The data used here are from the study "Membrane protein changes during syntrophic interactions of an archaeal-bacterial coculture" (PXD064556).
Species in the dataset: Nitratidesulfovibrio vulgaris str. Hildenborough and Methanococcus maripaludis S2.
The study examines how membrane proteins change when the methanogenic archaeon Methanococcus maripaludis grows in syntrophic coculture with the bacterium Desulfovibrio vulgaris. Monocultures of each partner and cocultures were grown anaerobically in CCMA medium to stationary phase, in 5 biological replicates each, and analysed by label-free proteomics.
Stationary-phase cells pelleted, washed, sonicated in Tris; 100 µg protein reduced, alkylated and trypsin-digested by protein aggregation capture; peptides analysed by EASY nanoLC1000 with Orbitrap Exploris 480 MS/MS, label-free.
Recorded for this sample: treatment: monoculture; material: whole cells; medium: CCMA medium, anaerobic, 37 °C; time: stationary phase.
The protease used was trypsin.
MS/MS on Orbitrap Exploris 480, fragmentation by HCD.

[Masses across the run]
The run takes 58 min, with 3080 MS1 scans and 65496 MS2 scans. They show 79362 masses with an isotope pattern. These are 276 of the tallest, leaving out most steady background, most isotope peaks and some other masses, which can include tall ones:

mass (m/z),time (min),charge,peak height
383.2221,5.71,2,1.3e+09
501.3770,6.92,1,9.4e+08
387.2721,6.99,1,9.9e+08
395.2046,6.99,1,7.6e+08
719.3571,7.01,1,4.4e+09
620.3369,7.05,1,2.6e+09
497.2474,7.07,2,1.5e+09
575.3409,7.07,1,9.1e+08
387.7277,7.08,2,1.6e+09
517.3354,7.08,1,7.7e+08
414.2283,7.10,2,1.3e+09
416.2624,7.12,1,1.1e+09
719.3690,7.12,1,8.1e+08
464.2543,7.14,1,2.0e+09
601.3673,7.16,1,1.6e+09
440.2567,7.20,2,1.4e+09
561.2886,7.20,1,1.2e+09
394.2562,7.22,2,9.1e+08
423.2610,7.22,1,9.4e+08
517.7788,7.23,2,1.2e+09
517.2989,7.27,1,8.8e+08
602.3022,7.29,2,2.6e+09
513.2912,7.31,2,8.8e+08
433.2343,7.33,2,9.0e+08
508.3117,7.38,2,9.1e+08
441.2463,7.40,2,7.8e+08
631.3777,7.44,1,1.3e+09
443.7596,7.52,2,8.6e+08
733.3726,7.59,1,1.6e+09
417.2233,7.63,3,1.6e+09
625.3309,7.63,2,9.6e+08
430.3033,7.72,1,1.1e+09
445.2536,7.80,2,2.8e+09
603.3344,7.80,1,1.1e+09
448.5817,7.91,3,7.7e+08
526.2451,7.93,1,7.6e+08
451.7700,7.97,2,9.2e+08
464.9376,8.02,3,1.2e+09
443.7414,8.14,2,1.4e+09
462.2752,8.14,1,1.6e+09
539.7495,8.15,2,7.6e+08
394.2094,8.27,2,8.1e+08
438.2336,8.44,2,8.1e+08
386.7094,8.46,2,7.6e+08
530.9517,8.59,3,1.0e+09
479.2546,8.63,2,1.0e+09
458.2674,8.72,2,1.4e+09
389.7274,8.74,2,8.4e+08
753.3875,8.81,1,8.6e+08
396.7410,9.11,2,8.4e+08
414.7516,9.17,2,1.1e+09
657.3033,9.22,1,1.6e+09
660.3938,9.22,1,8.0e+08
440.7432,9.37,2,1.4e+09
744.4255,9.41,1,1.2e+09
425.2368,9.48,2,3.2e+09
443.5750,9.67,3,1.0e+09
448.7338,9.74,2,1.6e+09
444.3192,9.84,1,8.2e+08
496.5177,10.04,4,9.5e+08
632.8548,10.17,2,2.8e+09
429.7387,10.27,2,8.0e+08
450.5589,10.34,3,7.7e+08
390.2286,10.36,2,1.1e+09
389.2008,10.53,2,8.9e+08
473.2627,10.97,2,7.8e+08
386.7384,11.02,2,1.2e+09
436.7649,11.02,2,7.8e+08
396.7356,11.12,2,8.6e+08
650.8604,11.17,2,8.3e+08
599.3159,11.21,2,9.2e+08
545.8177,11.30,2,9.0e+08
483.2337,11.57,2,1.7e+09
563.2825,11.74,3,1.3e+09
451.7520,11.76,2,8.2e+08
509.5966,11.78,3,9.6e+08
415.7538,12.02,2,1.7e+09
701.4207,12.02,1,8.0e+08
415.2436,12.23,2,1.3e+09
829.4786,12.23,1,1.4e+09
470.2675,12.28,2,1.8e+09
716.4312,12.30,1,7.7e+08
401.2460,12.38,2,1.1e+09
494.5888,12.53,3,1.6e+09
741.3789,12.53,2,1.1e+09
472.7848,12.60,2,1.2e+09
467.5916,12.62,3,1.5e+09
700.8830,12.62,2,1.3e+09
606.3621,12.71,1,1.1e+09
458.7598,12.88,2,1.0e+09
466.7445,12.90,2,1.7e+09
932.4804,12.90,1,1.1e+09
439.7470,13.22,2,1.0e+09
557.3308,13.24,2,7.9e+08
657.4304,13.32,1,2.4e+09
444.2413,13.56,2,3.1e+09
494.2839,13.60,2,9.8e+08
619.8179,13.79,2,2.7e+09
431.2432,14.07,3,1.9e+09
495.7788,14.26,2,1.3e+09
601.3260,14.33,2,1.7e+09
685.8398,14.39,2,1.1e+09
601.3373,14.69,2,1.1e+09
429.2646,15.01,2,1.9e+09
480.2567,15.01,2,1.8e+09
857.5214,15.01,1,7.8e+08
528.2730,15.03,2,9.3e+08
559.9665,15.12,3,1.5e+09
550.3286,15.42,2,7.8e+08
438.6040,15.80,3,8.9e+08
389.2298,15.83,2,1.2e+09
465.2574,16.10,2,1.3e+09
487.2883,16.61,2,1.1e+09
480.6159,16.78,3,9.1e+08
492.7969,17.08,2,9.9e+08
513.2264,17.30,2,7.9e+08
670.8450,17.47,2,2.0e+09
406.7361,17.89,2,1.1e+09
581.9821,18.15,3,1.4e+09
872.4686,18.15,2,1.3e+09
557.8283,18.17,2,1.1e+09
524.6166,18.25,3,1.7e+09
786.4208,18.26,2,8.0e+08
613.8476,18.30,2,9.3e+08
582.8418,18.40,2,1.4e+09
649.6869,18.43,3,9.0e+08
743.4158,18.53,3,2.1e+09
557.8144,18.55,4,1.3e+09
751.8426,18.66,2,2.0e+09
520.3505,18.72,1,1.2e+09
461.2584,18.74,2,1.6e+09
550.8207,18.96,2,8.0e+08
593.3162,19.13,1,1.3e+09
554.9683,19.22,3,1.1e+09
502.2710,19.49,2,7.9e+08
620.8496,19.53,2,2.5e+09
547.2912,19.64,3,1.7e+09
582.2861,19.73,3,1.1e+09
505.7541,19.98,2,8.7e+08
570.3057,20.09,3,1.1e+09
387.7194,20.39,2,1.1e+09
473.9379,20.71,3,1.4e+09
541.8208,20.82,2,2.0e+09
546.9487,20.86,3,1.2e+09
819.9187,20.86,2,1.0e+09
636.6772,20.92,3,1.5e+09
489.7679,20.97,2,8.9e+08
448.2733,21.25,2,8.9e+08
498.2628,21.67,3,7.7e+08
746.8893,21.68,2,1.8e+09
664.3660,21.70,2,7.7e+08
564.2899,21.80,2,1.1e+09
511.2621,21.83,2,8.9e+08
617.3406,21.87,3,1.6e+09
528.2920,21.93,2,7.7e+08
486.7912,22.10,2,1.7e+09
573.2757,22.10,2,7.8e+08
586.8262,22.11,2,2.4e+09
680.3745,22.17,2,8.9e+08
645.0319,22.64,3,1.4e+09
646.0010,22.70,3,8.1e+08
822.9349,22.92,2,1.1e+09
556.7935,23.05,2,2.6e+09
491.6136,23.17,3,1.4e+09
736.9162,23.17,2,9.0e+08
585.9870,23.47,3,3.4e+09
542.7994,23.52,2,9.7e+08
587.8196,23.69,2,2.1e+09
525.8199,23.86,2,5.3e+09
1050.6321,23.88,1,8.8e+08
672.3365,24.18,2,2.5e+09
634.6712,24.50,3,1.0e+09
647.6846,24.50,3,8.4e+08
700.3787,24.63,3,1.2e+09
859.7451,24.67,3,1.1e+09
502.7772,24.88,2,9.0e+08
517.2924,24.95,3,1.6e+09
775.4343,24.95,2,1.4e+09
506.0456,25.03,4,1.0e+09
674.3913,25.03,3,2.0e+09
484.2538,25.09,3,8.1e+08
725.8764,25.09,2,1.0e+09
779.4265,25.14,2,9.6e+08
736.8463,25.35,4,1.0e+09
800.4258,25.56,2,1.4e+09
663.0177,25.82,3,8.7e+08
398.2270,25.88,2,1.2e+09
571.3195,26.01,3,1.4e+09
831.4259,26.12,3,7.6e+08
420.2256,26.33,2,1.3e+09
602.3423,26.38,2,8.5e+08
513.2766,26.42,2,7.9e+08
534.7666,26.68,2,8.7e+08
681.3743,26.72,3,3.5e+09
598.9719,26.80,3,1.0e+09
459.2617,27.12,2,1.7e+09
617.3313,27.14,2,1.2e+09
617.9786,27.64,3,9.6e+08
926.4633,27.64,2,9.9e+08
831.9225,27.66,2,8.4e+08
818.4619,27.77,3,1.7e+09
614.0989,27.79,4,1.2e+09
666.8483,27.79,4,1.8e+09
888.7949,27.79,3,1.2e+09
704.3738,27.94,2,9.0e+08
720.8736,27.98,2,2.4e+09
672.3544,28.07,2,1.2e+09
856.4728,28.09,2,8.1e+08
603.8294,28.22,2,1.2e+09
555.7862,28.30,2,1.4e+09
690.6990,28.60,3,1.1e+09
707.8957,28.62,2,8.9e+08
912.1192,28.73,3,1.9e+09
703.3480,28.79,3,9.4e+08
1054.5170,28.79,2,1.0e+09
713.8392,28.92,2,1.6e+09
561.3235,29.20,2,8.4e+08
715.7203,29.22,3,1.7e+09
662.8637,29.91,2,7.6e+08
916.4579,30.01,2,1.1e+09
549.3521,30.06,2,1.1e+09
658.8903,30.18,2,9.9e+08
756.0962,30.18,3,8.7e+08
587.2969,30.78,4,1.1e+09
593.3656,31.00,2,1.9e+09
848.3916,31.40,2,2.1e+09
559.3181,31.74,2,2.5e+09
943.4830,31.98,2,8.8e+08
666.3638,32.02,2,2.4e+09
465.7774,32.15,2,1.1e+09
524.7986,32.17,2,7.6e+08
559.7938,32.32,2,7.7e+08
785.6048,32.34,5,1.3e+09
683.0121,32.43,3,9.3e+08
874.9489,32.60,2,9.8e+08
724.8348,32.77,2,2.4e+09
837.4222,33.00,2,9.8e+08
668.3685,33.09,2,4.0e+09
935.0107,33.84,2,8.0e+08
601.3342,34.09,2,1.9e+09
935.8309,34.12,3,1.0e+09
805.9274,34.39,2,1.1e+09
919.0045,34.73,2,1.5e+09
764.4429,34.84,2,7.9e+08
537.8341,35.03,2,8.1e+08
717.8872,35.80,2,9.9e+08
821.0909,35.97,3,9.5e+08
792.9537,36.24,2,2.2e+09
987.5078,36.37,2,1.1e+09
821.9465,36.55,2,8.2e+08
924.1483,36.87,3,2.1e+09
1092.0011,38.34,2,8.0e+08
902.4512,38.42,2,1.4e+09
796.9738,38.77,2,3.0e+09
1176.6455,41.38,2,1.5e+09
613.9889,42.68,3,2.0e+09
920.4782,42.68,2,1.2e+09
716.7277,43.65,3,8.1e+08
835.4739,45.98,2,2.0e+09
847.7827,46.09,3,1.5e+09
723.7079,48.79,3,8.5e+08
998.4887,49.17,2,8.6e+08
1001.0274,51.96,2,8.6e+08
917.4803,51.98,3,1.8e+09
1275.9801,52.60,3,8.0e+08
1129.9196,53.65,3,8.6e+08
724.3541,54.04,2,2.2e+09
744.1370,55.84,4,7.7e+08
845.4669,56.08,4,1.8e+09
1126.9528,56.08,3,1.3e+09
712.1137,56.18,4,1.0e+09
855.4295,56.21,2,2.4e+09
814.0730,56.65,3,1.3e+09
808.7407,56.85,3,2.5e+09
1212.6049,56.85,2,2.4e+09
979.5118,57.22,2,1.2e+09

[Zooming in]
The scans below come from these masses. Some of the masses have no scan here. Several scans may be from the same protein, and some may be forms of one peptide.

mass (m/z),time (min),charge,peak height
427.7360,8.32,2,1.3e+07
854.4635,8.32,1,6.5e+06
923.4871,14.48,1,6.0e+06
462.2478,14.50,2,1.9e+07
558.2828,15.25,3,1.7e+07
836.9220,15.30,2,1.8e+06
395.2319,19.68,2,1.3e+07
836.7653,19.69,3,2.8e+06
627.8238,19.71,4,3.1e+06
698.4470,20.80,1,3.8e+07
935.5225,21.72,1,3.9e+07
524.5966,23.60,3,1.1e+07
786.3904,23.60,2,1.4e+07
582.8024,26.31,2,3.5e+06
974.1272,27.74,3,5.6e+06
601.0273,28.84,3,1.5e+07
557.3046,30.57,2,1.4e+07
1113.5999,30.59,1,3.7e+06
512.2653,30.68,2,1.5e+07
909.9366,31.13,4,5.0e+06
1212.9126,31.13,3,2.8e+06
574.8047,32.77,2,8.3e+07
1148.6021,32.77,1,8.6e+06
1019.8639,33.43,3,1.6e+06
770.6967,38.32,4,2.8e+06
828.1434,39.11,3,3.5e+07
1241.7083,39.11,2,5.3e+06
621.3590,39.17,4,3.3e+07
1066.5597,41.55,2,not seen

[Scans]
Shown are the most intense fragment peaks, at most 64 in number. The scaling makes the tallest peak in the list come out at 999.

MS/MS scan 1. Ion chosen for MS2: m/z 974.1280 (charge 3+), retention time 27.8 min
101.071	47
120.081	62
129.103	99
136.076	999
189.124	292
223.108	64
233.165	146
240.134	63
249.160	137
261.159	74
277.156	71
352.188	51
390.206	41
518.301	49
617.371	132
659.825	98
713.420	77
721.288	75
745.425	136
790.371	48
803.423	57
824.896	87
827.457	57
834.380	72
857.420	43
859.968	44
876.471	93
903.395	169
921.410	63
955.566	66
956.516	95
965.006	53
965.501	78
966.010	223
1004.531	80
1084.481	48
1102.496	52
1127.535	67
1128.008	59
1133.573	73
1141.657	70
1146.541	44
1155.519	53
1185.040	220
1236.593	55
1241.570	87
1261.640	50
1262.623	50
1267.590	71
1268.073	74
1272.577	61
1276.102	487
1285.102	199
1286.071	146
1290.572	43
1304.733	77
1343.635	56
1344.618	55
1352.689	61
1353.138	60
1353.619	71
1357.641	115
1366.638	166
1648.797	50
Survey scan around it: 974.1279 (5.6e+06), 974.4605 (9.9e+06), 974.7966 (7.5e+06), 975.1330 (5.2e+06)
Shortlist:
- FIEKVQMQEQGMQAPQHQDDLSYIG (confidence 99%)
Annotation: 101.071 [imm Q] | 120.081 [imm F] | 136.076 [imm Y] | 189.124 [y2] | 233.165 [a2] | 249.160 [int. YI-CO] | 261.159 [b2] | 277.156 [int. YI] | 352.188 [y3] | 390.206 [b3] | 518.301 [b4] | 617.371 [b5] | 659.825 [b11 2+] | 745.425 [b6] | 824.896 [b14 2+] | 876.471 [b7] | 1004.531 [b8] | 1127.535 [b19 2+] | 1133.573 [b9] | 1185.040 [b20 2+] | 1241.570 [b21 2+] | 1261.640 [b10] | 1272.577 [y11] | 1276.102 [b22-H2O 2+] | 1285.102 [b22 2+] | 1343.635 [y12] | 1357.641 [b23-H2O 2+] | 1366.638 [b23 2+] | 1648.797 [b14]

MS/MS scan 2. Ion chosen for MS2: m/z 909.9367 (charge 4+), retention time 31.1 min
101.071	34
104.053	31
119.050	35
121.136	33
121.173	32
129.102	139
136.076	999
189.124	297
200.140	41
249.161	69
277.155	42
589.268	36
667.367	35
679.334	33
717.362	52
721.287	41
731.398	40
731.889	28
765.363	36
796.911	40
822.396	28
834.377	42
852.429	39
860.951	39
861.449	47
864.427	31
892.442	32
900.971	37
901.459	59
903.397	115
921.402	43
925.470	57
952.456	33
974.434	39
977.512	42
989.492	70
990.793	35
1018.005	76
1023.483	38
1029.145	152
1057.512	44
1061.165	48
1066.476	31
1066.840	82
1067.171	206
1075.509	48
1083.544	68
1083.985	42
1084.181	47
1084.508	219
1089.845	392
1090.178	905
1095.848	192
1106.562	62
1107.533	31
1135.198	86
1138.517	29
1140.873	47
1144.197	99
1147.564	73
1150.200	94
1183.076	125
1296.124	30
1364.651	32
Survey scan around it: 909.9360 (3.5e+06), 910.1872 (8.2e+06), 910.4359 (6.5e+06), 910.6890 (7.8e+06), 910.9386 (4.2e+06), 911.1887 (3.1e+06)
Relative to scan 1, the neutral mass is about 716.36 Da heavier. Shared peaks include scan 1's y2. Moved by the same mass, divided by the ion's charge: scan 1's b2 to 977.512 (b8 here), b3 to 1106.562 (b9 here), b11 2+ to 1018.005 (b17 2+ here), b14 2+ to 1183.076 (b20 2+ here).
Shortlist:
- AKEMEKFIEKVQMQEQGMQAPQHQDDLSYIG (confidence 99%)
Annotation: 101.071 [imm Q] | 104.053 [imm M] | 136.076 [imm Y] | 189.124 [y2] | 200.140 [b2] | 249.161 [int. YI-CO] | 277.155 [int. YI] | 589.268 [b5] | 667.367 [b11 2+] | 717.362 [b6] | 721.287 [int. PQHQDD] | 731.398 [b12 2+] | 765.363 [b19 3+] | 796.911 [b13 2+] | 852.429 [b14-NH3 2+] | 860.951 [b14 2+] | 861.449 [b14 2+ isotope] | 864.427 [b7] | 925.470 [b15 2+] | 952.456 [b24 3+] | 977.512 [b8] | 989.492 [b16 2+] | 990.793 [b25 3+] | 1018.005 [b17 2+] | 1029.145 [b26 3+] | 1066.840 [b27 3+] | 1067.171 [b27 3+ isotope] | 1083.544 [b18 2+] | 1095.848 [b28 3+] | 1106.562 [b9] | 1147.564 [b19 2+] | 1150.200 [b29 3+] | 1183.076 [b20 2+]

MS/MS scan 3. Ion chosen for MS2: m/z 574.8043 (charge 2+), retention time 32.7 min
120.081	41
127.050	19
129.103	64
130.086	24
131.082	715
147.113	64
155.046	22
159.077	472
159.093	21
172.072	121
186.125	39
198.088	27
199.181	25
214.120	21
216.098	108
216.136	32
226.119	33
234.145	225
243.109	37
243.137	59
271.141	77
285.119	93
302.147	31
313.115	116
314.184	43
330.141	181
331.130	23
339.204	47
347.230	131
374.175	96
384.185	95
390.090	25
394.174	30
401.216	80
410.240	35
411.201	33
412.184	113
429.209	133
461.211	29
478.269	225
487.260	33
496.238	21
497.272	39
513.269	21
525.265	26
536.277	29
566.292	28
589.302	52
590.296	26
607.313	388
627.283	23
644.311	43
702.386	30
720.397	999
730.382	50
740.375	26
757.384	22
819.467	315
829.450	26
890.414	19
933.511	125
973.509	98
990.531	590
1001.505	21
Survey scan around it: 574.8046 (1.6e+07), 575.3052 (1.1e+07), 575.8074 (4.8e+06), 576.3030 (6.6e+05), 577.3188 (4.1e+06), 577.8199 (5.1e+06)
Shortlist:
- SAGNVLEMLSK (confidence 99%)
Annotation: 129.103 [y1-H2O] | 130.086 [y1-NH3] | 131.082 [a2] | 147.113 [y1] | 159.077 [b2] | 172.072 [int. GN] | 186.125 [int. NV-CO] | 198.088 [b3-H2O] | 214.120 [int. NV] | 216.098 [b3] | 216.136 [y2-H2O] | 234.145 [y2] | 243.109 [int. AGN] | 271.141 [int. GNV] | 302.147 [a4] | 313.115 [b4-NH3] | 330.141 [b4] | 347.230 [y3] | 374.175 [int. LEM] | 401.216 [a5] | 410.240 [y7 2+] | 411.201 [b5-H2O] | 412.184 [b5-NH3] | 429.209 [b5] | 478.269 [y4] | 487.260 [y9-NH3 2+] | 525.265 [b6-NH3] | 566.292 [prec-NH3 2+] | 589.302 [y5-H2O] | 607.313 [y5] | 702.386 [y6-H2O] | 720.397 [y6] | 819.467 [y7] | 933.511 [y8] | 973.509 [y9-NH3] | 990.531 [y9]

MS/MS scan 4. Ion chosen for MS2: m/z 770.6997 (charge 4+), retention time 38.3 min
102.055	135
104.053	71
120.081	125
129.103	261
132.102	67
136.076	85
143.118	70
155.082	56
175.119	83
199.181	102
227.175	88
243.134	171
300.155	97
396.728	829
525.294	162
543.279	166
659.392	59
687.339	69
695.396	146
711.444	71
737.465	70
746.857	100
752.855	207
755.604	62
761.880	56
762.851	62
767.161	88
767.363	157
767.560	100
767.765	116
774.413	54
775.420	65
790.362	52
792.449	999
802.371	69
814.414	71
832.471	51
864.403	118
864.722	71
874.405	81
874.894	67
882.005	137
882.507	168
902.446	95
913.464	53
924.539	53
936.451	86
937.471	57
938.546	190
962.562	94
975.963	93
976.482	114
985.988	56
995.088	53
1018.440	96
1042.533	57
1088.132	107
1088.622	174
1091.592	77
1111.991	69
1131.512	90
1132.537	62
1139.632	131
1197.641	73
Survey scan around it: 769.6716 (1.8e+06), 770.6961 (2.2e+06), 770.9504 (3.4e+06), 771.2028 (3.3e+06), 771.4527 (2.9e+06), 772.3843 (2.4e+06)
Shortlist:
- IIENKLIDAEPLKDAVLIEGLPGIGHVGR (confidence 90%)
Annotation: 102.055 [imm E] | 155.082 [int. PG] | 175.119 [y1] | 199.181 [a2] | 227.175 [b2] | 243.134 [int. IE] | 300.155 [int. IDA] | 396.728 [y8 2+] | 525.294 [y5] | 659.392 [y13 2+] | 695.396 [y7] | 711.444 [b6] | 775.420 [y8-NH3] | 792.449 [y8] | 832.471 [b15 2+] | 882.005 [b16 2+] | 882.507 [b16 2+ isotope] | 938.546 [b17 2+] | 962.562 [y10] | 995.088 [b18 2+] | 1088.132 [b20 2+] | 1091.592 [y11] | 1139.632 [b10]

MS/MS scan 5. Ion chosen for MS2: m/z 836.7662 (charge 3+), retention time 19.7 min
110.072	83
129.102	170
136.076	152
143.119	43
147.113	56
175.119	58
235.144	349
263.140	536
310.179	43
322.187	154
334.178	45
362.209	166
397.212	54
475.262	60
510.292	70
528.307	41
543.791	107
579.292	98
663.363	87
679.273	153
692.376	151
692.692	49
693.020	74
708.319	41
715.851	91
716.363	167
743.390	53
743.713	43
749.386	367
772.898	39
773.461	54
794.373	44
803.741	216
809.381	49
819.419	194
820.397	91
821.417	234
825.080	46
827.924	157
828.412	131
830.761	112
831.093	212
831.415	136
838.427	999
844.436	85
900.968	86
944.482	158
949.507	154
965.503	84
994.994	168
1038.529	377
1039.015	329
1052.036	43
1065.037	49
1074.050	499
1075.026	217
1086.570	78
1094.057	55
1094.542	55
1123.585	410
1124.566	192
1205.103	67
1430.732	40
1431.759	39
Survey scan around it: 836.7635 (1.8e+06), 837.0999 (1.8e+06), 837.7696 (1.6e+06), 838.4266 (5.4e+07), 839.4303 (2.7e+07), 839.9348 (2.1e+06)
Shortlist:
- VYVASTSKELSEQHKELGAEFR (confidence 99%)
Annotation: 110.072 [imm H] | 136.076 [imm Y] | 175.119 [y1] | 235.144 [a2] | 263.140 [b2] | 322.187 [y2] | 334.178 [int. YVA] | 362.209 [b3] | 475.262 [y8 2+] | 543.791 [y9 2+] | 579.292 [y5] | 692.376 [y6] | 715.851 [y12 2+] | 716.363 [y19 3+] | 749.386 [y20 3+] | 803.741 [y21 3+] | 819.419 [b8-NH3] | 821.417 [y7] | 827.924 [y14-H2O 2+] | 828.412 [y14-NH3 2+] | 830.761 [prec-H2O 3+] | 831.093 [prec-NH3 3+] | 844.436 [b15 2+] | 900.968 [y15 2+] | 944.482 [y16 2+] | 949.507 [y8] | 965.503 [b9] | 994.994 [y17 2+] | 1038.529 [y18 2+] | 1065.037 [y19-H2O 2+] | 1074.050 [y19 2+] | 1086.570 [y9] | 1094.057 [b20 2+] | 1123.585 [y20 2+] | 1205.103 [y21 2+]

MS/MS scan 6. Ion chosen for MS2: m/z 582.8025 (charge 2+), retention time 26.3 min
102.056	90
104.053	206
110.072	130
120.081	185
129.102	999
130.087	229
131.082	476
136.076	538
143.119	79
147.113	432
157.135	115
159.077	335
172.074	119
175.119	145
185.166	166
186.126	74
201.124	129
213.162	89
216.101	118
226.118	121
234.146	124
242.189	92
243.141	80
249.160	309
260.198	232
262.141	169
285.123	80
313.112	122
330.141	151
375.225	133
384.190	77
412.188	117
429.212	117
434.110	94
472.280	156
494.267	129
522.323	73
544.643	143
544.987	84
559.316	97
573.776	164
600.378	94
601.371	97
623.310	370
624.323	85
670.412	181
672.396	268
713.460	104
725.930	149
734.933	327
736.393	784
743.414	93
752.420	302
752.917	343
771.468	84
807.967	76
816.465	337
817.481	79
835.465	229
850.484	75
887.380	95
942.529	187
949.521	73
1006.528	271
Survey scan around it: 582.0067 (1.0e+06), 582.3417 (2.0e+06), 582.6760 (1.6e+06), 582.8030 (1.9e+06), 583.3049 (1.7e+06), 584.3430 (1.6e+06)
Against scan 3, the neutral mass is about 16.00 Da heavier. Shared peaks include that scan's b2, b3, b4, b5, y1 and y2. Shifted by that mass: that scan's y4 to 494.267, y5 to 623.310, y6 to 736.393, y7 to 835.465, y9 to 1006.528.
Shortlist:
- SAGNVLEM[+15.9949]LSK (confidence 99%)
Annotation: 102.056 [imm E] | 104.053 [imm M] | 129.102 [y1-H2O] | 130.087 [y1-NH3] | 131.082 [a2] | 147.113 [y1] | 159.077 [b2] | 216.101 [b3] | 234.146 [y2] | 313.112 [b4-NH3] | 330.141 [b4] | 412.188 [b5-NH3] | 429.212 [b5] | 494.267 [y4] | 623.310 [y5] | 672.396 [y6-CH4SO] | 736.393 [y6] | 771.468 [y7-CH4SO] | 835.465 [y7] | 942.529 [y9-CH4SO] | 1006.528 [y9]

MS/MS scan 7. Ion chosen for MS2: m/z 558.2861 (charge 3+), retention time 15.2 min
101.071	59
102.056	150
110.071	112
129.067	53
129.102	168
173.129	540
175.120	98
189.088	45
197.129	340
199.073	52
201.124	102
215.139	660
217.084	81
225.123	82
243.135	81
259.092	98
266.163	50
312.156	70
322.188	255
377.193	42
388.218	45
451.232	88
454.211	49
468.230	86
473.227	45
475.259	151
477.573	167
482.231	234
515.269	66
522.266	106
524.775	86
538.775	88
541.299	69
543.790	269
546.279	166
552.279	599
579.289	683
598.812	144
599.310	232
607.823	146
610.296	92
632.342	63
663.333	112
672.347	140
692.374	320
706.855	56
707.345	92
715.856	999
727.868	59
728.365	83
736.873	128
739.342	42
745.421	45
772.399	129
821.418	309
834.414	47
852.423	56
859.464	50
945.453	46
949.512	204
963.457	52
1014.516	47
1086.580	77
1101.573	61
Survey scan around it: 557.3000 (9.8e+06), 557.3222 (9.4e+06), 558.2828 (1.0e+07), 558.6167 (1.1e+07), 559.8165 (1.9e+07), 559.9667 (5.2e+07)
Against scan 5, this peptide measures about 835.44 Da lighter. Recurring here: scan 5's y5, y6, y7, y8, y8 2+, y9, y9 2+ and y12 2+.
Shortlist:
- ELSEQHKELGAEFR (confidence 99%)
Annotation: 101.071 [imm Q] | 102.056 [a1] | 110.071 [imm H] | 129.067 [int. GA] | 173.129 [int. LS-CO] | 175.120 [y1] | 189.088 [int. SE-CO] | 199.073 [int. SE-H2O] | 201.124 [int. LS] | 215.139 [a2] | 217.084 [int. SE] | 225.123 [b2-H2O] | 243.135 [b2] | 266.163 [int. HK] | 312.156 [b3-H2O] | 322.188 [y2] | 451.232 [y3] | 475.259 [y8 2+] | 477.573 [y12 3+] | 482.231 [b8-H2O 2+] | 515.269 [y13 3+] | 522.266 [y4] | 538.775 [b9-H2O 2+] | 543.790 [y9 2+] | 552.279 [prec-H2O 3+] | 579.289 [y5] | 598.812 [y10-H2O 2+] | 599.310 [y10-NH3 2+] | 607.823 [y10 2+] | 663.333 [y11-H2O 2+] | 672.347 [y11 2+] | 692.374 [y6] | 706.855 [y12-H2O 2+] | 707.345 [y12-NH3 2+] | 715.856 [y12 2+] | 772.399 [y13 2+] | 821.418 [y7] | 834.414 [b7-H2O] | 852.423 [b7] | 949.512 [y8] | 963.457 [b8-H2O] | 1086.580 [y9]

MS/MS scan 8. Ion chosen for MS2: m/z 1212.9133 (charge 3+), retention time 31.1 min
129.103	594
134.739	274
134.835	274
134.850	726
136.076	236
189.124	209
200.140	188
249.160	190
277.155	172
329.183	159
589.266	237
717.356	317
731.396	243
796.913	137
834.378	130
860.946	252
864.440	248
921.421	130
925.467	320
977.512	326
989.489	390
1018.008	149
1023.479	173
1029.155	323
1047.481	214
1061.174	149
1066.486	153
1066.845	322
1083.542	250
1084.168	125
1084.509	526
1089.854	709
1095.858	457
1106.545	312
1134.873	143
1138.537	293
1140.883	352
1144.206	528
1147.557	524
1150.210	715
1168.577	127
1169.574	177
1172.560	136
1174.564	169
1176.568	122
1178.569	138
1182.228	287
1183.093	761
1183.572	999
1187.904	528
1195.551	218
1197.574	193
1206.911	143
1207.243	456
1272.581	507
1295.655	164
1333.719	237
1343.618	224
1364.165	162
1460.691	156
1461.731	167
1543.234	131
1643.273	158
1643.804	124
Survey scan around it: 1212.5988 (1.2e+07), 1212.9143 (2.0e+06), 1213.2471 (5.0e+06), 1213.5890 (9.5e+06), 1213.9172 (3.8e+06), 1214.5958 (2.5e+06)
Same neutral mass as scan 2, at another charge and at about the same time. The peaks in common include scan 2's b14 2+, b15 2+, b16 2+, b17 2+, b18 2+, b19 2+, b20 2+ and y2.
Shortlist:
- AKEMEKFIEKVQMQEQGMQAPQHQDDLSYIG (confidence 99%)
Annotation: 136.076 [imm Y] | 189.124 [y2] | 200.140 [b2] | 249.160 [int. YI-CO] | 277.155 [int. YI] | 329.183 [b3] | 589.266 [b5] | 717.356 [b6] | 731.396 [b12 2+] | 796.913 [b13 2+] | 860.946 [b14 2+] | 864.440 [b7] | 925.467 [b15 2+] | 977.512 [b8] | 989.489 [b16 2+] | 1018.008 [b17 2+] | 1047.481 [y9] | 1083.542 [b18 2+] | 1106.545 [b9] | 1138.537 [b19-H2O 2+] | 1147.557 [b19 2+] | 1174.564 [b20-NH3 2+] | 1183.093 [b20 2+] | 1206.911 [prec-H2O 3+] | 1207.243 [prec-NH3 3+] | 1272.581 [y11] | 1333.719 [b11] | 1343.618 [y12] | 1364.165 [b23 2+] | 1460.691 [y25 2+] | 1543.234 [b26 2+] | 1643.273 [b28 2+]

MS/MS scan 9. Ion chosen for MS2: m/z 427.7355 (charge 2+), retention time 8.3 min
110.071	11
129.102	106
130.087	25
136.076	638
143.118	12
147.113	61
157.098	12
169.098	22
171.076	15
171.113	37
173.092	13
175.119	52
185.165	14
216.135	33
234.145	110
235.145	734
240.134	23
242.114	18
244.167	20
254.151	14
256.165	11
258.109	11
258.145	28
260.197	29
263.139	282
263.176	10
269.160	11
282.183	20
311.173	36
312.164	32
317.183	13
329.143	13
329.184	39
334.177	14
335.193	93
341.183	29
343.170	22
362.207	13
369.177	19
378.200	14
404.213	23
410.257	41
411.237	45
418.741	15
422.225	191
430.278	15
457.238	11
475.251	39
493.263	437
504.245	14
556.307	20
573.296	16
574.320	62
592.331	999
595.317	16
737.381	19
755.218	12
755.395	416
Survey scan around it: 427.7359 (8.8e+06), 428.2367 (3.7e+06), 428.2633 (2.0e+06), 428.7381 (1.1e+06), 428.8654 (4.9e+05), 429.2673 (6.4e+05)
Compared with scan 5, this peptide measures about 1653.82 Da lighter. The peaks in common include that scan's b2 and b3. Moved by the same mass, divided by the ion's charge: that scan's y21 2+ to 378.200 (y7 2+ here).
Shortlist:
- VYVASTSK (confidence 99%)
Annotation: 129.102 [y1-H2O] | 130.087 [y1-NH3] | 136.076 [imm Y] | 143.118 [int. VA-CO] | 147.113 [y1] | 171.113 [int. VA] | 216.135 [y2-H2O] | 234.145 [y2] | 235.145 [a2] | 240.134 [int. VAS-H2O] | 258.145 [int. VAS] | 263.139 [b2] | 317.183 [y3-H2O] | 334.177 [int. YVA] | 335.193 [y3] | 362.207 [b3] | 378.200 [y7 2+] | 404.213 [y4-H2O] | 422.225 [y4] | 475.251 [y5-H2O] | 493.263 [y5] | 574.320 [y6-H2O] | 592.331 [y6] | 737.381 [y7-H2O] | 755.395 [y7]

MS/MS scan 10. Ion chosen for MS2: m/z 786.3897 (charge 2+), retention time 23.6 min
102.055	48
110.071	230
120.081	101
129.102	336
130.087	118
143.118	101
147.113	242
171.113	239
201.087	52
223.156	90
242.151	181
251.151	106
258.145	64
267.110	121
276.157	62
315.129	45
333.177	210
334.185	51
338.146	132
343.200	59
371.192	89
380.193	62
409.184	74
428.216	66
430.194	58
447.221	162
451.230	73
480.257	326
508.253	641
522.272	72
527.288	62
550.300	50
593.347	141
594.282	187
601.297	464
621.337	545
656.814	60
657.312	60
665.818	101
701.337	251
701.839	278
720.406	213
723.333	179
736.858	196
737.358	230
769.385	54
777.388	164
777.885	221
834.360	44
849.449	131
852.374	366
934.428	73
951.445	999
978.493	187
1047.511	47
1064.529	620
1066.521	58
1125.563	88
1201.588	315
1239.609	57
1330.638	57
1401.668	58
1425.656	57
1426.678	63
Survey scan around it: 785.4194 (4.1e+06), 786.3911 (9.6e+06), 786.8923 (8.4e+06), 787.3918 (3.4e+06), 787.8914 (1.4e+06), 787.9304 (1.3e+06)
Shortlist:
- VAAEHIVEEFNGEK (confidence 99%)
Annotation: 102.055 [imm E] | 110.071 [imm H] | 120.081 [imm F] | 129.102 [y1-H2O] | 130.087 [y1-NH3] | 143.118 [a2] | 147.113 [y1] | 171.113 [b2] | 201.087 [int. AE] | 223.156 [int. HI-CO] | 242.151 [b3] | 251.151 [int. HI] | 258.145 [y2-H2O] | 267.110 [int. EH] | 276.157 [y2] | 333.177 [y3] | 338.146 [int. AEH] | 343.200 [a4] | 371.192 [b4] | 380.193 [int. EHI] | 409.184 [int. AAEH] | 430.194 [y4-NH3] | 447.221 [y4] | 451.230 [int. AEHI] | 480.257 [a5] | 508.253 [b5] | 593.347 [a6] | 601.297 [y10 2+] | 621.337 [b6] | 656.814 [y11-H2O 2+] | 657.312 [y11-NH3 2+] | 665.818 [y11 2+] | 701.337 [y12 2+] | 701.839 [y12 2+ isotope] | 720.406 [b7] | 723.333 [y6] | 736.858 [y13 2+] | 737.358 [y13 2+ isotope] | 777.388 [prec-H2O 2+] | 777.885 [prec-NH3 2+] | 834.360 [y7-H2O] | 849.449 [b8] | 852.374 [y7] | 951.445 [y8] | 978.493 [b9] | 1047.511 [y9-NH3] | 1064.529 [y9] | 1125.563 [b10] | 1201.588 [y10] | 1239.609 [b11] | 1330.638 [y11] | 1401.668 [y12] | 1425.656 [b13]

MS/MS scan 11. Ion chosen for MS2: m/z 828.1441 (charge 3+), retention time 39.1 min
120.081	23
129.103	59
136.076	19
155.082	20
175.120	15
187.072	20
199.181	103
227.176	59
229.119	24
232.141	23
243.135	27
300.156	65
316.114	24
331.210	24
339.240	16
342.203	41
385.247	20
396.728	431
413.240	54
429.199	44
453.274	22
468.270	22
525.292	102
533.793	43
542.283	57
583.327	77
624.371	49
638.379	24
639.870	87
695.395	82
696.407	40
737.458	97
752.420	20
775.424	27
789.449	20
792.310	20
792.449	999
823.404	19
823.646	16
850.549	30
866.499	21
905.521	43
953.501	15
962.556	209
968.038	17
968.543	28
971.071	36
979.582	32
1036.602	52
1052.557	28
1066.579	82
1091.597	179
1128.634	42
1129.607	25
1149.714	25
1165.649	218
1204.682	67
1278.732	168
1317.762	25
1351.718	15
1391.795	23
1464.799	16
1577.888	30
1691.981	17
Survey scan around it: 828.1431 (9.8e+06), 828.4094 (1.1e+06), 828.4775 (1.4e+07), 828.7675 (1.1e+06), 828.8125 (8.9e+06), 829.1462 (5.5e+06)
Relative to scan 4, the neutral mass is about 597.36 Da lighter. The peaks in common include that scan's b2, y1, y5, y7, y8, y8 2+, y10 and y11. Shifted by that mass, divided by the ion's charge: scan 4's b10 to 542.283 (b5 here), b15 2+ to 533.793 (b10 2+ here), b16 2+ to 583.327 (b11 2+ here), b17 2+ to 639.870 (b12 2+ here), b18 2+ to 696.407 (b13 2+ here).
Shortlist:
- LIDAEPLKDAVLIEGLPGIGHVGR (confidence 99%)
Annotation: 155.082 [int. PG] | 175.120 [y1] | 187.072 [int. DA] | 199.181 [a2] | 227.176 [b2] | 229.119 [int. ID] | 232.141 [y2] | 243.135 [int. IE] | 300.156 [int. IDA] | 316.114 [int. DAE] | 331.210 [y3] | 339.240 [int. PLK] | 342.203 [b3] | 385.247 [a4] | 396.728 [y8 2+] | 413.240 [b4] | 429.199 [int. IDAE] | 453.274 [y9 2+] | 468.270 [y4] | 525.292 [y5] | 533.793 [b10 2+] | 542.283 [b5] | 583.327 [b11 2+] | 624.371 [int. PLKDAV] | 638.379 [y6] | 639.870 [b12 2+] | 695.395 [y7] | 696.407 [b13 2+] | 752.420 [b7] | 775.424 [y8-NH3] | 789.449 [b15 2+] | 792.449 [y8] | 962.556 [y10] | 971.071 [y19 2+] | 1066.579 [b10] | 1091.597 [y11] | 1128.634 [y22 2+] | 1165.649 [b11] | 1204.682 [y12] | 1278.732 [b12] | 1317.762 [y13] | 1577.888 [b15]

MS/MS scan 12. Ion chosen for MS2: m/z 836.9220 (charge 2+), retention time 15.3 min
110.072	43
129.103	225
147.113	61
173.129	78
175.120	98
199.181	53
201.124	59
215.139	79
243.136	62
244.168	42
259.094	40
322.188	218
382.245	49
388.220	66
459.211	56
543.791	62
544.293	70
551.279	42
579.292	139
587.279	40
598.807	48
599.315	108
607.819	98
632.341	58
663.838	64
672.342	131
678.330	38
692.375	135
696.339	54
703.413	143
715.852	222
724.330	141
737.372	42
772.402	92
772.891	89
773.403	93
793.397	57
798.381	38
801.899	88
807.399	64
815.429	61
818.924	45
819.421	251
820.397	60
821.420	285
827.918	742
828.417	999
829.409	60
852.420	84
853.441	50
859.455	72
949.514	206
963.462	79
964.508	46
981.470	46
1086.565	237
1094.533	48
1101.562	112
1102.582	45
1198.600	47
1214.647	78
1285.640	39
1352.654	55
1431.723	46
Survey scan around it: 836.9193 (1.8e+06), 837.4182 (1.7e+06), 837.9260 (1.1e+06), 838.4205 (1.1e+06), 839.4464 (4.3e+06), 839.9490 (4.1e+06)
Same neutral mass as scan 7, in a different charge state and at about the same time. The peaks in common include that scan's y7, y8, y9, y9 2+, y10 2+, y11 2+, y12 2+ and y13 2+.
Shortlist:
- ELSEQHKELGAEFR (confidence 99%)
Annotation: 110.072 [imm H] | 173.129 [int. LS-CO] | 175.120 [y1] | 201.124 [int. LS] | 215.139 [a2] | 243.136 [b2] | 322.188 [y2] | 459.211 [b4] | 543.791 [y9 2+] | 544.293 [y9 2+ isotope] | 579.292 [y5] | 607.819 [y10 2+] | 672.342 [y11 2+] | 692.375 [y6] | 696.339 [a6] | 715.852 [y12 2+] | 724.330 [b6] | 772.402 [y13 2+] | 821.420 [y7] | 827.918 [prec-H2O 2+] | 828.417 [prec-NH3 2+] | 852.420 [b7] | 949.514 [y8] | 963.462 [b8-H2O] | 981.470 [b8] | 1086.565 [y9]

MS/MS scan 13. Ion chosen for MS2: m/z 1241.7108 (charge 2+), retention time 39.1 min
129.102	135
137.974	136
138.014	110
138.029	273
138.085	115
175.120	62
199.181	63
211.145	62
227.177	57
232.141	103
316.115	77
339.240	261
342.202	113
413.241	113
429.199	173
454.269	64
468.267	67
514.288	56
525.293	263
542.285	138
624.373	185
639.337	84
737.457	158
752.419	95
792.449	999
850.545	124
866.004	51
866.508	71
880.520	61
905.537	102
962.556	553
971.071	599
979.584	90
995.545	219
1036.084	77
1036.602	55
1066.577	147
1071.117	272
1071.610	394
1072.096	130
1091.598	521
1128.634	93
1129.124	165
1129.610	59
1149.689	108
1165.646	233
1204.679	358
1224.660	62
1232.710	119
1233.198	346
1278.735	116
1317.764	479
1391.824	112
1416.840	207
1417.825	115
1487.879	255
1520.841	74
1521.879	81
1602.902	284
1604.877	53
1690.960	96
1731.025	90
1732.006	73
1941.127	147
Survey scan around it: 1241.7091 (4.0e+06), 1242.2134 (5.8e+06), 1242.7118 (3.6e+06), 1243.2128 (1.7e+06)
Same neutral mass as scan 11, at another charge and at about the same time. The peaks in common include scan 11's y5, y8, y10, y11, y12, y13, y19 2+ and y22 2+.
Shortlist:
- LIDAEPLKDAVLIEGLPGIGHVGR (confidence 99%)
Annotation: 175.120 [y1] | 199.181 [a2] | 211.145 [int. PL] | 227.177 [b2] | 232.141 [y2] | 316.115 [int. DAE] | 339.240 [int. PLK] | 342.202 [b3] | 413.241 [b4] | 429.199 [int. IDAE] | 454.269 [int. PLKD] | 468.267 [y4] | 514.288 [a5] | 525.293 [y5] | 542.285 [b5] | 624.373 [int. PLKDAV] | 639.337 [b6] | 752.419 [b7] | 792.449 [y8] | 866.004 [y17 2+] | 866.508 [y17 2+ isotope] | 880.520 [b8] | 905.537 [y9] | 962.556 [y10] | 971.071 [y19 2+] | 995.545 [b9] | 1066.577 [b10] | 1071.117 [y21 2+] | 1071.610 [y21 2+ isotope] | 1091.598 [y11] | 1128.634 [y22 2+] | 1165.646 [b11] | 1204.679 [y12] | 1232.710 [prec-H2O 2+] | 1233.198 [prec-NH3 2+] | 1278.735 [b12] | 1317.764 [y13] | 1391.824 [b13] | 1416.840 [y14] | 1487.879 [y15] | 1520.841 [b14] | 1602.902 [y16] | 1690.960 [b16] | 1731.025 [y17] | 1941.127 [y19]

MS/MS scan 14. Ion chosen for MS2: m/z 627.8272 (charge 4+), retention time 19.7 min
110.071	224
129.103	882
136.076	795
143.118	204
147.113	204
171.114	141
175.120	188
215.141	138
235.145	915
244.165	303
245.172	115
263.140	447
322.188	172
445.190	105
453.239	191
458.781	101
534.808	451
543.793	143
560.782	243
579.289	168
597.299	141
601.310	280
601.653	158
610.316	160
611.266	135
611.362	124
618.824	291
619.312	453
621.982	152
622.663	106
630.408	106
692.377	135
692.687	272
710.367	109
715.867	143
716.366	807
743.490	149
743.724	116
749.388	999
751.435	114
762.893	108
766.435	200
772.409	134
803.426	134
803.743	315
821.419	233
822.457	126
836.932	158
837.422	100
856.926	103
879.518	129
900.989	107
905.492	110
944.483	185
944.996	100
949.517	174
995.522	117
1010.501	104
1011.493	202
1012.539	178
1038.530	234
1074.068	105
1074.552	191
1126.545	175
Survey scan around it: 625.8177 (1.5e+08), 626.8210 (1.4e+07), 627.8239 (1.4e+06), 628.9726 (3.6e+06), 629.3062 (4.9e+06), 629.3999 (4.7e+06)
Same neutral mass as scan 5, at another charge and at about the same time. Shared peaks include scan 5's y8, y9 2+, y12 2+, y16 2+, y18 2+, y19 3+, y20 3+ and y21 3+.
Shortlist:
- VYVASTSKELSEQHKELGAEFR (confidence 99%)
Annotation: 110.071 [imm H] | 136.076 [imm Y] | 143.118 [int. VA-CO] | 171.114 [int. VA] | 175.120 [y1] | 235.145 [a2] | 263.140 [b2] | 322.188 [y2] | 543.793 [y9 2+] | 579.289 [y5] | 692.377 [y6] | 692.687 [y18 3+] | 715.867 [y12 2+] | 716.366 [y19 3+] | 749.388 [y20 3+] | 772.409 [y13 2+] | 803.743 [y21 3+] | 821.419 [y7] | 836.932 [y14 2+] | 944.483 [y16 2+] | 949.517 [y8] | 1038.530 [y18 2+]

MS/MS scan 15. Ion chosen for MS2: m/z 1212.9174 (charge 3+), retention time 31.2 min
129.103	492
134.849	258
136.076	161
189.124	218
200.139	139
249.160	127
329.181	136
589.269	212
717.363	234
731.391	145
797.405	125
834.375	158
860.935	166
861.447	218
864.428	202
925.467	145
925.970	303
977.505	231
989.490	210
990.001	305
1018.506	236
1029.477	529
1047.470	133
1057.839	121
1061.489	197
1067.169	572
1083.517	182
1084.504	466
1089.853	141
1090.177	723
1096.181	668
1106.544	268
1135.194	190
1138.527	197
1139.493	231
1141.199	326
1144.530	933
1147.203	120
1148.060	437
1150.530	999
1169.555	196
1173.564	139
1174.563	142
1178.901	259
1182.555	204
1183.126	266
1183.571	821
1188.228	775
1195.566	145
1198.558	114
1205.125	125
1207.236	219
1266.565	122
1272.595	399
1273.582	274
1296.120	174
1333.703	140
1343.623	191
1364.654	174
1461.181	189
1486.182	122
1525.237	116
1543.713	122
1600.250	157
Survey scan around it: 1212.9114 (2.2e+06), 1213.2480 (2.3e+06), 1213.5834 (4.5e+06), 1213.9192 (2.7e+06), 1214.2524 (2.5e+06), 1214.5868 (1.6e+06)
Same precursor as scan 8 and at about the same time. Recurring here: that scan's b14 2+, b15 2+, b16 2+, b18 2+, y2, y9, y11 and y12.
Shortlist:
- AKEMEKFIEKVQMQEQGMQAPQHQDDLSYIG (confidence 99%)
Annotation: 136.076 [imm Y] | 189.124 [y2] | 200.139 [b2] | 329.181 [b3] | 589.269 [b5] | 717.363 [b6] | 731.391 [b12 2+] | 860.935 [b14 2+] | 864.428 [b7] | 925.467 [b15 2+] | 925.970 [b15 2+ isotope] | 977.505 [b8] | 989.490 [b16 2+] | 1029.477 [y9-H2O] | 1047.470 [y9] | 1083.517 [b18 2+] | 1106.544 [b9] | 1138.527 [b19-H2O 2+] | 1174.563 [b20-NH3 2+] | 1207.236 [prec-NH3 3+] | 1272.595 [y11] | 1333.703 [b11] | 1343.623 [y12]

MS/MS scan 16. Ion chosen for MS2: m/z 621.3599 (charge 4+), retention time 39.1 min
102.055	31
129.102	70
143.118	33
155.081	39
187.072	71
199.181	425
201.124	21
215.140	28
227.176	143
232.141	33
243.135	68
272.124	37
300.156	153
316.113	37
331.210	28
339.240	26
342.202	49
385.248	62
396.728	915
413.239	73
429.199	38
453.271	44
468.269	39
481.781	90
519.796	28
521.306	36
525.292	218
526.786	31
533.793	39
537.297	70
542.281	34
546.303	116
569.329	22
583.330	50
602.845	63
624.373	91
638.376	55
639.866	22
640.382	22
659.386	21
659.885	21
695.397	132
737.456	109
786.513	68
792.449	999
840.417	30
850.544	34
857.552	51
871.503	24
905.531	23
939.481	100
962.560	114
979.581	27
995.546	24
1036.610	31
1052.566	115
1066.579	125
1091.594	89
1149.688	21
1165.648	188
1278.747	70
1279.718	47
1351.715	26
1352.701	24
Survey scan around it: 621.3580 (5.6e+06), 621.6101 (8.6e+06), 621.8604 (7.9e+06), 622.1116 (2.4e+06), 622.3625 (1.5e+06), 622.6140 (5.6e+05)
Same neutral mass as scan 11, at another charge and at about the same time. The peaks in common include scan 11's y5, y6, y7, y8, y8 2+, y9 2+, y10 and y11.
Shortlist:
- LIDAEPLKDAVLIEGLPGIGHVGR (confidence 99%)
Annotation: 102.055 [imm E] | 155.081 [int. PG] | 187.072 [int. DA] | 199.181 [a2] | 215.140 [int. IE-CO] | 227.176 [b2] | 232.141 [y2] | 243.135 [int. IE] | 300.156 [int. IDA] | 316.113 [int. DAE] | 331.210 [y3] | 339.240 [int. PLK] | 342.202 [b3] | 385.248 [a4] | 396.728 [y8 2+] | 413.239 [b4] | 429.199 [int. IDAE] | 453.271 [y9 2+] | 468.269 [y4] | 481.781 [y10 2+] | 525.292 [y5] | 533.793 [b10 2+] | 537.297 [y11-H2O 2+] | 542.281 [b5] | 546.303 [y11 2+] | 583.330 [b11 2+] | 602.845 [y12 2+] | 624.373 [int. PLKDAV] | 638.376 [y6] | 639.866 [b12 2+] | 659.386 [y13 2+] | 659.885 [y13 2+ isotope] | 695.397 [y7] | 792.449 [y8] | 905.531 [y9] | 962.560 [y10] | 995.546 [b9] | 1066.579 [b10] | 1091.594 [y11] | 1165.648 [b11]

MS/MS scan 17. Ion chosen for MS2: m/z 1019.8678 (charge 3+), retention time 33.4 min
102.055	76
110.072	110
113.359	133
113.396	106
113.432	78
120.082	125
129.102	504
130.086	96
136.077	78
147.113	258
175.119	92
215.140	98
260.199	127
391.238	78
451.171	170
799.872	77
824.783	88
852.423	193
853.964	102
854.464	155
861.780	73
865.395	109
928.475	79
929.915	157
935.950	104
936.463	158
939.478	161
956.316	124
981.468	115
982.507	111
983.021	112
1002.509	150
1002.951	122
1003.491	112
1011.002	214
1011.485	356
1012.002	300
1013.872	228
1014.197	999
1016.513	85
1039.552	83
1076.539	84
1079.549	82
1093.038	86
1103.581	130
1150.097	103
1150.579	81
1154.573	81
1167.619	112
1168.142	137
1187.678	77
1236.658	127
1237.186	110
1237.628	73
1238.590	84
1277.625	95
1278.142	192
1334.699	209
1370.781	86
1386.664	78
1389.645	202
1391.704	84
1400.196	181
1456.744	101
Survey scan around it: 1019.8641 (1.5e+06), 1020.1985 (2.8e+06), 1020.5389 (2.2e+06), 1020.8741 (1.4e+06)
Shortlist:
- ELSEQHKELGAEFRTDGGSIIGAAGLMLK (confidence 90%)
Annotation: 102.055 [a1] | 110.072 [imm H] | 120.082 [imm F] | 129.102 [y1-H2O] | 130.086 [y1-NH3] | 147.113 [y1] | 215.140 [a2] | 260.199 [y2] | 391.238 [y3] | 852.423 [b7] | 853.964 [y17 2+] | 854.464 [y17 2+ isotope] | 935.950 [b16 2+] | 981.468 [b8] | 982.507 [y20 2+] | 1013.872 [prec-H2O 3+] | 1014.197 [prec-NH3 3+] | 1076.539 [b9-H2O] | 1093.038 [b20 2+] | 1103.581 [y22 2+] | 1167.619 [y23 2+] | 1187.678 [y13] | 1277.625 [b25 2+]

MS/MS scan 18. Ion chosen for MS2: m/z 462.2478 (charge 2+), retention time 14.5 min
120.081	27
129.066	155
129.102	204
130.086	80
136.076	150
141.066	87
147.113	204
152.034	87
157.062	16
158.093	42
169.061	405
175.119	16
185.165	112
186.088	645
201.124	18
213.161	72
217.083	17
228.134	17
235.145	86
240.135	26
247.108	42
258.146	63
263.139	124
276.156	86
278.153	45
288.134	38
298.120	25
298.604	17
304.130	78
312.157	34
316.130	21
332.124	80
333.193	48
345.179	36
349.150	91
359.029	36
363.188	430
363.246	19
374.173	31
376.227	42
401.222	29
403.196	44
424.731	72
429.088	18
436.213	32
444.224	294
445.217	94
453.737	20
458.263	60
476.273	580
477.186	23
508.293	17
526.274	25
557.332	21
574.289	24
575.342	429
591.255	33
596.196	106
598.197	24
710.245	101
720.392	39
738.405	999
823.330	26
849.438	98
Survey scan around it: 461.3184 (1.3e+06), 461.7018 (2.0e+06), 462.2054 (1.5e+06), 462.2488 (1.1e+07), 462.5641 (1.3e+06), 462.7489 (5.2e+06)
Shortlist:
- GQYVLSEK (confidence 99%)
Annotation: 129.102 [y1-H2O] | 130.086 [y1-NH3] | 136.076 [imm Y] | 147.113 [y1] | 158.093 [a2] | 169.061 [b2-NH3] | 185.165 [int. VL-CO] | 186.088 [b2] | 201.124 [int. LS] | 213.161 [int. VL] | 217.083 [int. SE] | 235.145 [int. YV-CO] | 258.146 [y2-H2O] | 263.139 [int. YV] | 276.156 [y2] | 332.124 [b3-NH3] | 345.179 [y3-H2O] | 349.150 [b3] | 363.188 [y3] | 376.227 [int. YVL] | 424.731 [y7-H2O 2+] | 453.737 [prec-NH3 2+] | 458.263 [y4-H2O] | 476.273 [y4] | 557.332 [y5-H2O] | 575.342 [y5] | 720.392 [y6-H2O] | 738.405 [y6] | 849.438 [y7-NH3]

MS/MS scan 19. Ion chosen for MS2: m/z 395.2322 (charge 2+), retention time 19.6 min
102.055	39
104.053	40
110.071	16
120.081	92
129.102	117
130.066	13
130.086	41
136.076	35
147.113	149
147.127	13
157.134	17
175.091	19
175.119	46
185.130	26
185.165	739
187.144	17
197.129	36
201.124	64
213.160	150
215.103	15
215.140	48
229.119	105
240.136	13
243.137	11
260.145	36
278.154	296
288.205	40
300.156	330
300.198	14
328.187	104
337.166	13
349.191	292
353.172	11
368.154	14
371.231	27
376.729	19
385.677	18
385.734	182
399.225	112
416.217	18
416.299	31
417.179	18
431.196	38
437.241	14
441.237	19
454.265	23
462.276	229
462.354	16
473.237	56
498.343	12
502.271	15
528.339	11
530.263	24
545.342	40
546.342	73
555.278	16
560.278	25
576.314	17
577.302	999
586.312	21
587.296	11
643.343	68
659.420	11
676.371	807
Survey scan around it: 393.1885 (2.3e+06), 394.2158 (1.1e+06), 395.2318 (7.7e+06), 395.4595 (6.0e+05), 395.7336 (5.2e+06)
Shortlist:
- IVDIAMK (confidence 99%)
Annotation: 104.053 [imm M] | 129.102 [y1-H2O] | 130.086 [y1-NH3] | 147.113 [y1] | 157.134 [int. IA-CO] | 185.130 [int. IA] | 185.165 [a2] | 201.124 [int. DI-CO] | 213.160 [b2] | 215.103 [int. VD] | 229.119 [int. DI] | 260.145 [y2-H2O] | 278.154 [y2] | 300.156 [int. DIA] | 328.187 [b3] | 349.191 [y3] | 399.225 [int. VDIA] | 431.196 [int. DIAM] | 462.276 [y4] | 560.278 [y5-NH3] | 577.302 [y5] | 676.371 [y6]

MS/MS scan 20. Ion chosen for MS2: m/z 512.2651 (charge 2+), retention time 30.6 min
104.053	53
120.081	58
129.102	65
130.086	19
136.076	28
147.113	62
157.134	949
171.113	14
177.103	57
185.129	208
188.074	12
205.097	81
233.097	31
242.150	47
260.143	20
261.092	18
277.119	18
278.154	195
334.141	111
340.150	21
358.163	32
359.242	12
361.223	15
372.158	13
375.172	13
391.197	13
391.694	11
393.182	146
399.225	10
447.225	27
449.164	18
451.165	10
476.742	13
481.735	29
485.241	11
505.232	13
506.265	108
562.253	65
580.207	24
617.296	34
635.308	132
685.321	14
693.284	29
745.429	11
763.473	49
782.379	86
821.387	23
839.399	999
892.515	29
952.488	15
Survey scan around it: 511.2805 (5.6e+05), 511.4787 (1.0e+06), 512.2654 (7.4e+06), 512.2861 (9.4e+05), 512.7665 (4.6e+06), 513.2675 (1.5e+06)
Shortlist:
- AIGFEIDMK (confidence 99%)
Annotation: 104.053 [imm M] | 120.081 [imm F] | 129.102 [y1-H2O] | 130.086 [y1-NH3] | 147.113 [y1] | 157.134 [a2] | 171.113 [int. IG] | 177.103 [int. GF-CO] | 185.129 [b2] | 205.097 [int. GF] | 242.150 [b3] | 260.143 [y2-H2O] | 277.119 [int. FE] | 278.154 [y2] | 334.141 [int. GFE] | 340.150 [int. EID-H2O] | 358.163 [int. EID] | 375.172 [y3-H2O] | 391.694 [y6 2+] | 393.182 [y3] | 447.225 [int. IGFE] | 476.742 [y8 2+] | 505.232 [int. FEID] | 506.265 [y4] | 617.296 [y5-H2O] | 635.308 [y5] | 782.379 [y6] | 821.387 [y7-H2O] | 839.399 [y7] | 952.488 [y8]

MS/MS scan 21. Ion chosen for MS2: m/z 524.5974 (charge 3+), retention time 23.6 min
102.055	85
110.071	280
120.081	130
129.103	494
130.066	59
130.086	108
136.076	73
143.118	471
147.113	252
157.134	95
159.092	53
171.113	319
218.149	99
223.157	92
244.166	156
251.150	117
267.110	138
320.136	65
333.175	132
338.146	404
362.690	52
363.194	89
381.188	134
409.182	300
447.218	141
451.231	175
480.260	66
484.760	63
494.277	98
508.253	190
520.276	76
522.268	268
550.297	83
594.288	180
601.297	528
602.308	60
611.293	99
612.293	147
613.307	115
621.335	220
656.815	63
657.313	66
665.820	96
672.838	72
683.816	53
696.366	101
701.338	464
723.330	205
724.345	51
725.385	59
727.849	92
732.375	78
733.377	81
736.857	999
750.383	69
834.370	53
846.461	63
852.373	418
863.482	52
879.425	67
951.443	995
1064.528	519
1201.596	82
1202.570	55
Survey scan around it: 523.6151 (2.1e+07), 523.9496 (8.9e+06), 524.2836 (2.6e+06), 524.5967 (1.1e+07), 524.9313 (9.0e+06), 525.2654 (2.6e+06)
Same neutral mass as scan 10, in a different charge state and at about the same time. The peaks in common include scan 10's y7, y8, y9, y10, y10 2+, y11 2+, y12 2+ and y13 2+.
Shortlist:
- VAAEHIVEEFNGEK (confidence 99%)
Annotation: 102.055 [imm E] | 110.071 [imm H] | 120.081 [imm F] | 129.103 [y1-H2O] | 130.066 [y2-NH3 2+] | 130.086 [y1-NH3] | 143.118 [a2] | 147.113 [y1] | 171.113 [b2] | 223.157 [int. HI-CO] | 251.150 [int. HI] | 267.110 [int. EH] | 320.136 [int. AEH-H2O] | 333.175 [y3] | 338.146 [int. AEH] | 409.182 [int. AAEH] | 447.218 [y4] | 451.231 [int. AEHI] | 480.260 [a5] | 508.253 [b5] | 594.288 [y5] | 601.297 [y10 2+] | 611.293 [b11-H2O 2+] | 621.335 [b6] | 656.815 [y11-H2O 2+] | 657.313 [y11-H2O 2+ isotope] | 665.820 [y11 2+] | 701.338 [y12 2+] | 723.330 [y6] | 727.849 [y13-H2O 2+] | 736.857 [y13 2+] | 834.370 [y7-H2O] | 852.373 [y7] | 951.443 [y8] | 1064.528 [y9] | 1201.596 [y10]

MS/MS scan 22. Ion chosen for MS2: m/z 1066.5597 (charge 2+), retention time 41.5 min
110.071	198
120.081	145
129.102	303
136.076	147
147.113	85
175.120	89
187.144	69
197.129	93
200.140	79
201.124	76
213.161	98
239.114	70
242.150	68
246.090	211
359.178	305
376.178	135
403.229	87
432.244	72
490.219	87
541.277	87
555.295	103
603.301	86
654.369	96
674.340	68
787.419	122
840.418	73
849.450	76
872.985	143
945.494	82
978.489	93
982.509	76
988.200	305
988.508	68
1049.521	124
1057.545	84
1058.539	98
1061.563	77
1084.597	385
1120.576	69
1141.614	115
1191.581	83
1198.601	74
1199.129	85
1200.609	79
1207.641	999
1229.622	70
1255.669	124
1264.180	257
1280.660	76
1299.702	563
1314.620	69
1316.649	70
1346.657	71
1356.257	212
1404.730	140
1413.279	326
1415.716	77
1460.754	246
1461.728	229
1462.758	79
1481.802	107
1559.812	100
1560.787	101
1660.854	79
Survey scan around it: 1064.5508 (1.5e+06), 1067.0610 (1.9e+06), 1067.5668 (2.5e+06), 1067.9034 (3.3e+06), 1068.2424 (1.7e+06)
Shortlist:
- MNILTVGGFDPTGGAGIVADVK (confidence 90%)
Annotation: 120.081 [imm F] | 129.102 [y1-H2O] | 147.113 [y1] | 242.150 [int. AGI] | 246.090 [b2] | 359.178 [b3] | 432.244 [y4] | 555.295 [b5-H2O] | 654.369 [b6-H2O] | 1057.545 [prec-H2O 2+] | 1084.597 [y12] | 1460.754 [y16] | 1559.812 [y17] | 1660.854 [y18]

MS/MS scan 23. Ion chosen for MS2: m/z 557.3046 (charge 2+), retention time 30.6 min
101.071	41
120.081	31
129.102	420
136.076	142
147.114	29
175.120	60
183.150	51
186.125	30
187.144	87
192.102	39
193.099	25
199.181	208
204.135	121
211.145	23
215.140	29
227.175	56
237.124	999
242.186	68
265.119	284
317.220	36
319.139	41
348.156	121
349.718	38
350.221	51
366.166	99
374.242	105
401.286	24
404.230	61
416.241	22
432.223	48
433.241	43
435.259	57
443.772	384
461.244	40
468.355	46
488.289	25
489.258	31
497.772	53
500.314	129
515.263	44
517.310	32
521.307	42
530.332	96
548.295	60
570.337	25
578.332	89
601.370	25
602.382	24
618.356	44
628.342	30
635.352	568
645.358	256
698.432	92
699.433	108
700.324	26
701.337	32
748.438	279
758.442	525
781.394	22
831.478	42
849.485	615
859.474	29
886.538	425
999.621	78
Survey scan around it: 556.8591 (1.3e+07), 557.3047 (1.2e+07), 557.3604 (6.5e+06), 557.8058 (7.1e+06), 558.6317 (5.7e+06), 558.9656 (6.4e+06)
Shortlist:
- TYTLGGFGIGK (confidence 99%)
Annotation: 120.081 [imm F] | 129.102 [y1-H2O] | 136.076 [imm Y] | 147.114 [y1] | 186.125 [y2-H2O] | 187.144 [int. TL-CO] | 204.135 [y2] | 215.140 [int. TL] | 237.124 [a2] | 265.119 [b2] | 317.220 [y3] | 319.139 [int. GGFG] | 348.156 [b3-H2O] | 366.166 [b3] | 374.242 [y4] | 416.241 [y9-H2O 2+] | 461.244 [b4-H2O] | 497.772 [y10-H2O 2+] | 521.307 [y5] | 548.295 [prec-H2O 2+] | 578.332 [y6] | 635.352 [y7] | 748.438 [y8] | 831.478 [y9-H2O] | 849.485 [y9]
Another precursor seems to contribute: ILKLDELIR [z=2] - 175.120 [y1] | 227.175 [b2] | 401.286 [y3] | 468.355 [b4] | 530.332 [y4] | 645.358 [y5] | 758.442 [y6] | 886.538 [y7] | 999.621 [y8]

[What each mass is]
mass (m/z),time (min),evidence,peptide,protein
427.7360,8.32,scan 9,VYVASTSK,Proteasome assembly chaperone family protein (Q6LWU3)
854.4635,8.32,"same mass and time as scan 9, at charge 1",VYVASTSK,Proteasome assembly chaperone family protein (Q6LWU3)
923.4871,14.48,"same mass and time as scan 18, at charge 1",GQYVLSEK,Proteasome assembly chaperone family protein (Q6LWU3)
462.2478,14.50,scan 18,GQYVLSEK,Proteasome assembly chaperone family protein (Q6LWU3)
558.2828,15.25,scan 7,ELSEQHKELGAEFR,Proteasome assembly chaperone family protein (Q6LWU3)
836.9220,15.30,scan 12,ELSEQHKELGAEFR,Proteasome assembly chaperone family protein (Q6LWU3)
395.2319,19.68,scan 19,IVDIAMK,Proteasome assembly chaperone family protein (Q6LWU3)
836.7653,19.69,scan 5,VYVASTSKELSEQHKELGAEFR,Proteasome assembly chaperone family protein (Q6LWU3)
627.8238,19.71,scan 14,VYVASTSKELSEQHKELGAEFR,Proteasome assembly chaperone family protein (Q6LWU3)
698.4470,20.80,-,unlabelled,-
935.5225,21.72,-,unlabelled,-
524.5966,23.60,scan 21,VAAEHIVEEFNGEK,Proteasome assembly chaperone family protein (Q6LWU3)
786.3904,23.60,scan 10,VAAEHIVEEFNGEK,Proteasome assembly chaperone family protein (Q6LWU3)
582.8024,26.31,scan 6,SAGNVLEM[+15.9949]LSK,Proteasome assembly chaperone family protein (Q6LWU3)
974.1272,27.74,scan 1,FIEKVQMQEQGMQAPQHQDDLSYIG,Proteasome assembly chaperone family protein (Q6LWU3)
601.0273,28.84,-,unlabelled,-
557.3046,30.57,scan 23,TYTLGGFGIGK,Proteasome assembly chaperone family protein (Q6LWU3)
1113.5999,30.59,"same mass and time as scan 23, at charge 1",TYTLGGFGIGK,Proteasome assembly chaperone family protein (Q6LWU3)
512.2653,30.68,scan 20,AIGFEIDMK,Proteasome assembly chaperone family protein (Q6LWU3)
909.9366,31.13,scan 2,AKEMEKFIEKVQMQEQGMQAPQHQDDLSYIG,Proteasome assembly chaperone family protein (Q6LWU3)
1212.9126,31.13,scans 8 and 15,AKEMEKFIEKVQMQEQGMQAPQHQDDLSYIG,Proteasome assembly chaperone family protein (Q6LWU3)
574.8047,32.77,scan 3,SAGNVLEMLSK,Proteasome assembly chaperone family protein (Q6LWU3)
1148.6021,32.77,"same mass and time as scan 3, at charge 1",SAGNVLEMLSK,Proteasome assembly chaperone family protein (Q6LWU3)
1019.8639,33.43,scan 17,ELSEQHKELGAEFRTDGGSIIGAAGLMLK,Proteasome assembly chaperone family protein (Q6LWU3)
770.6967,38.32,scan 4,IIENKLIDAEPLKDAVLIEGLPGIGHVGR,Proteasome assembly chaperone family protein (Q6LWU3)
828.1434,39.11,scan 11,LIDAEPLKDAVLIEGLPGIGHVGR,Proteasome assembly chaperone family protein (Q6LWU3)
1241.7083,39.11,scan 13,LIDAEPLKDAVLIEGLPGIGHVGR,Proteasome assembly chaperone family protein (Q6LWU3)
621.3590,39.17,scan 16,LIDAEPLKDAVLIEGLPGIGHVGR,Proteasome assembly chaperone family protein (Q6LWU3)
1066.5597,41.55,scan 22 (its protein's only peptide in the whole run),MNILTVGGFDPTGGAGIVADVK,Acyl-CoA dehydrogenase (Q6LWR7) (rests on one peptide)

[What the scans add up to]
- Scans 1, 2, 3, 4, 5, 6, 7, 8, 9, 10, 11, 12, 13, 14, 15, 16, 17, 18, 19, 20, 21 and 23: 14 peptides of Proteasome assembly chaperone family protein (MMP1611, Q6LWU3). These scans cover residues 4-46, 97-111, 117-127, 134-170, 195-214 and 220-250 of its 250 residues.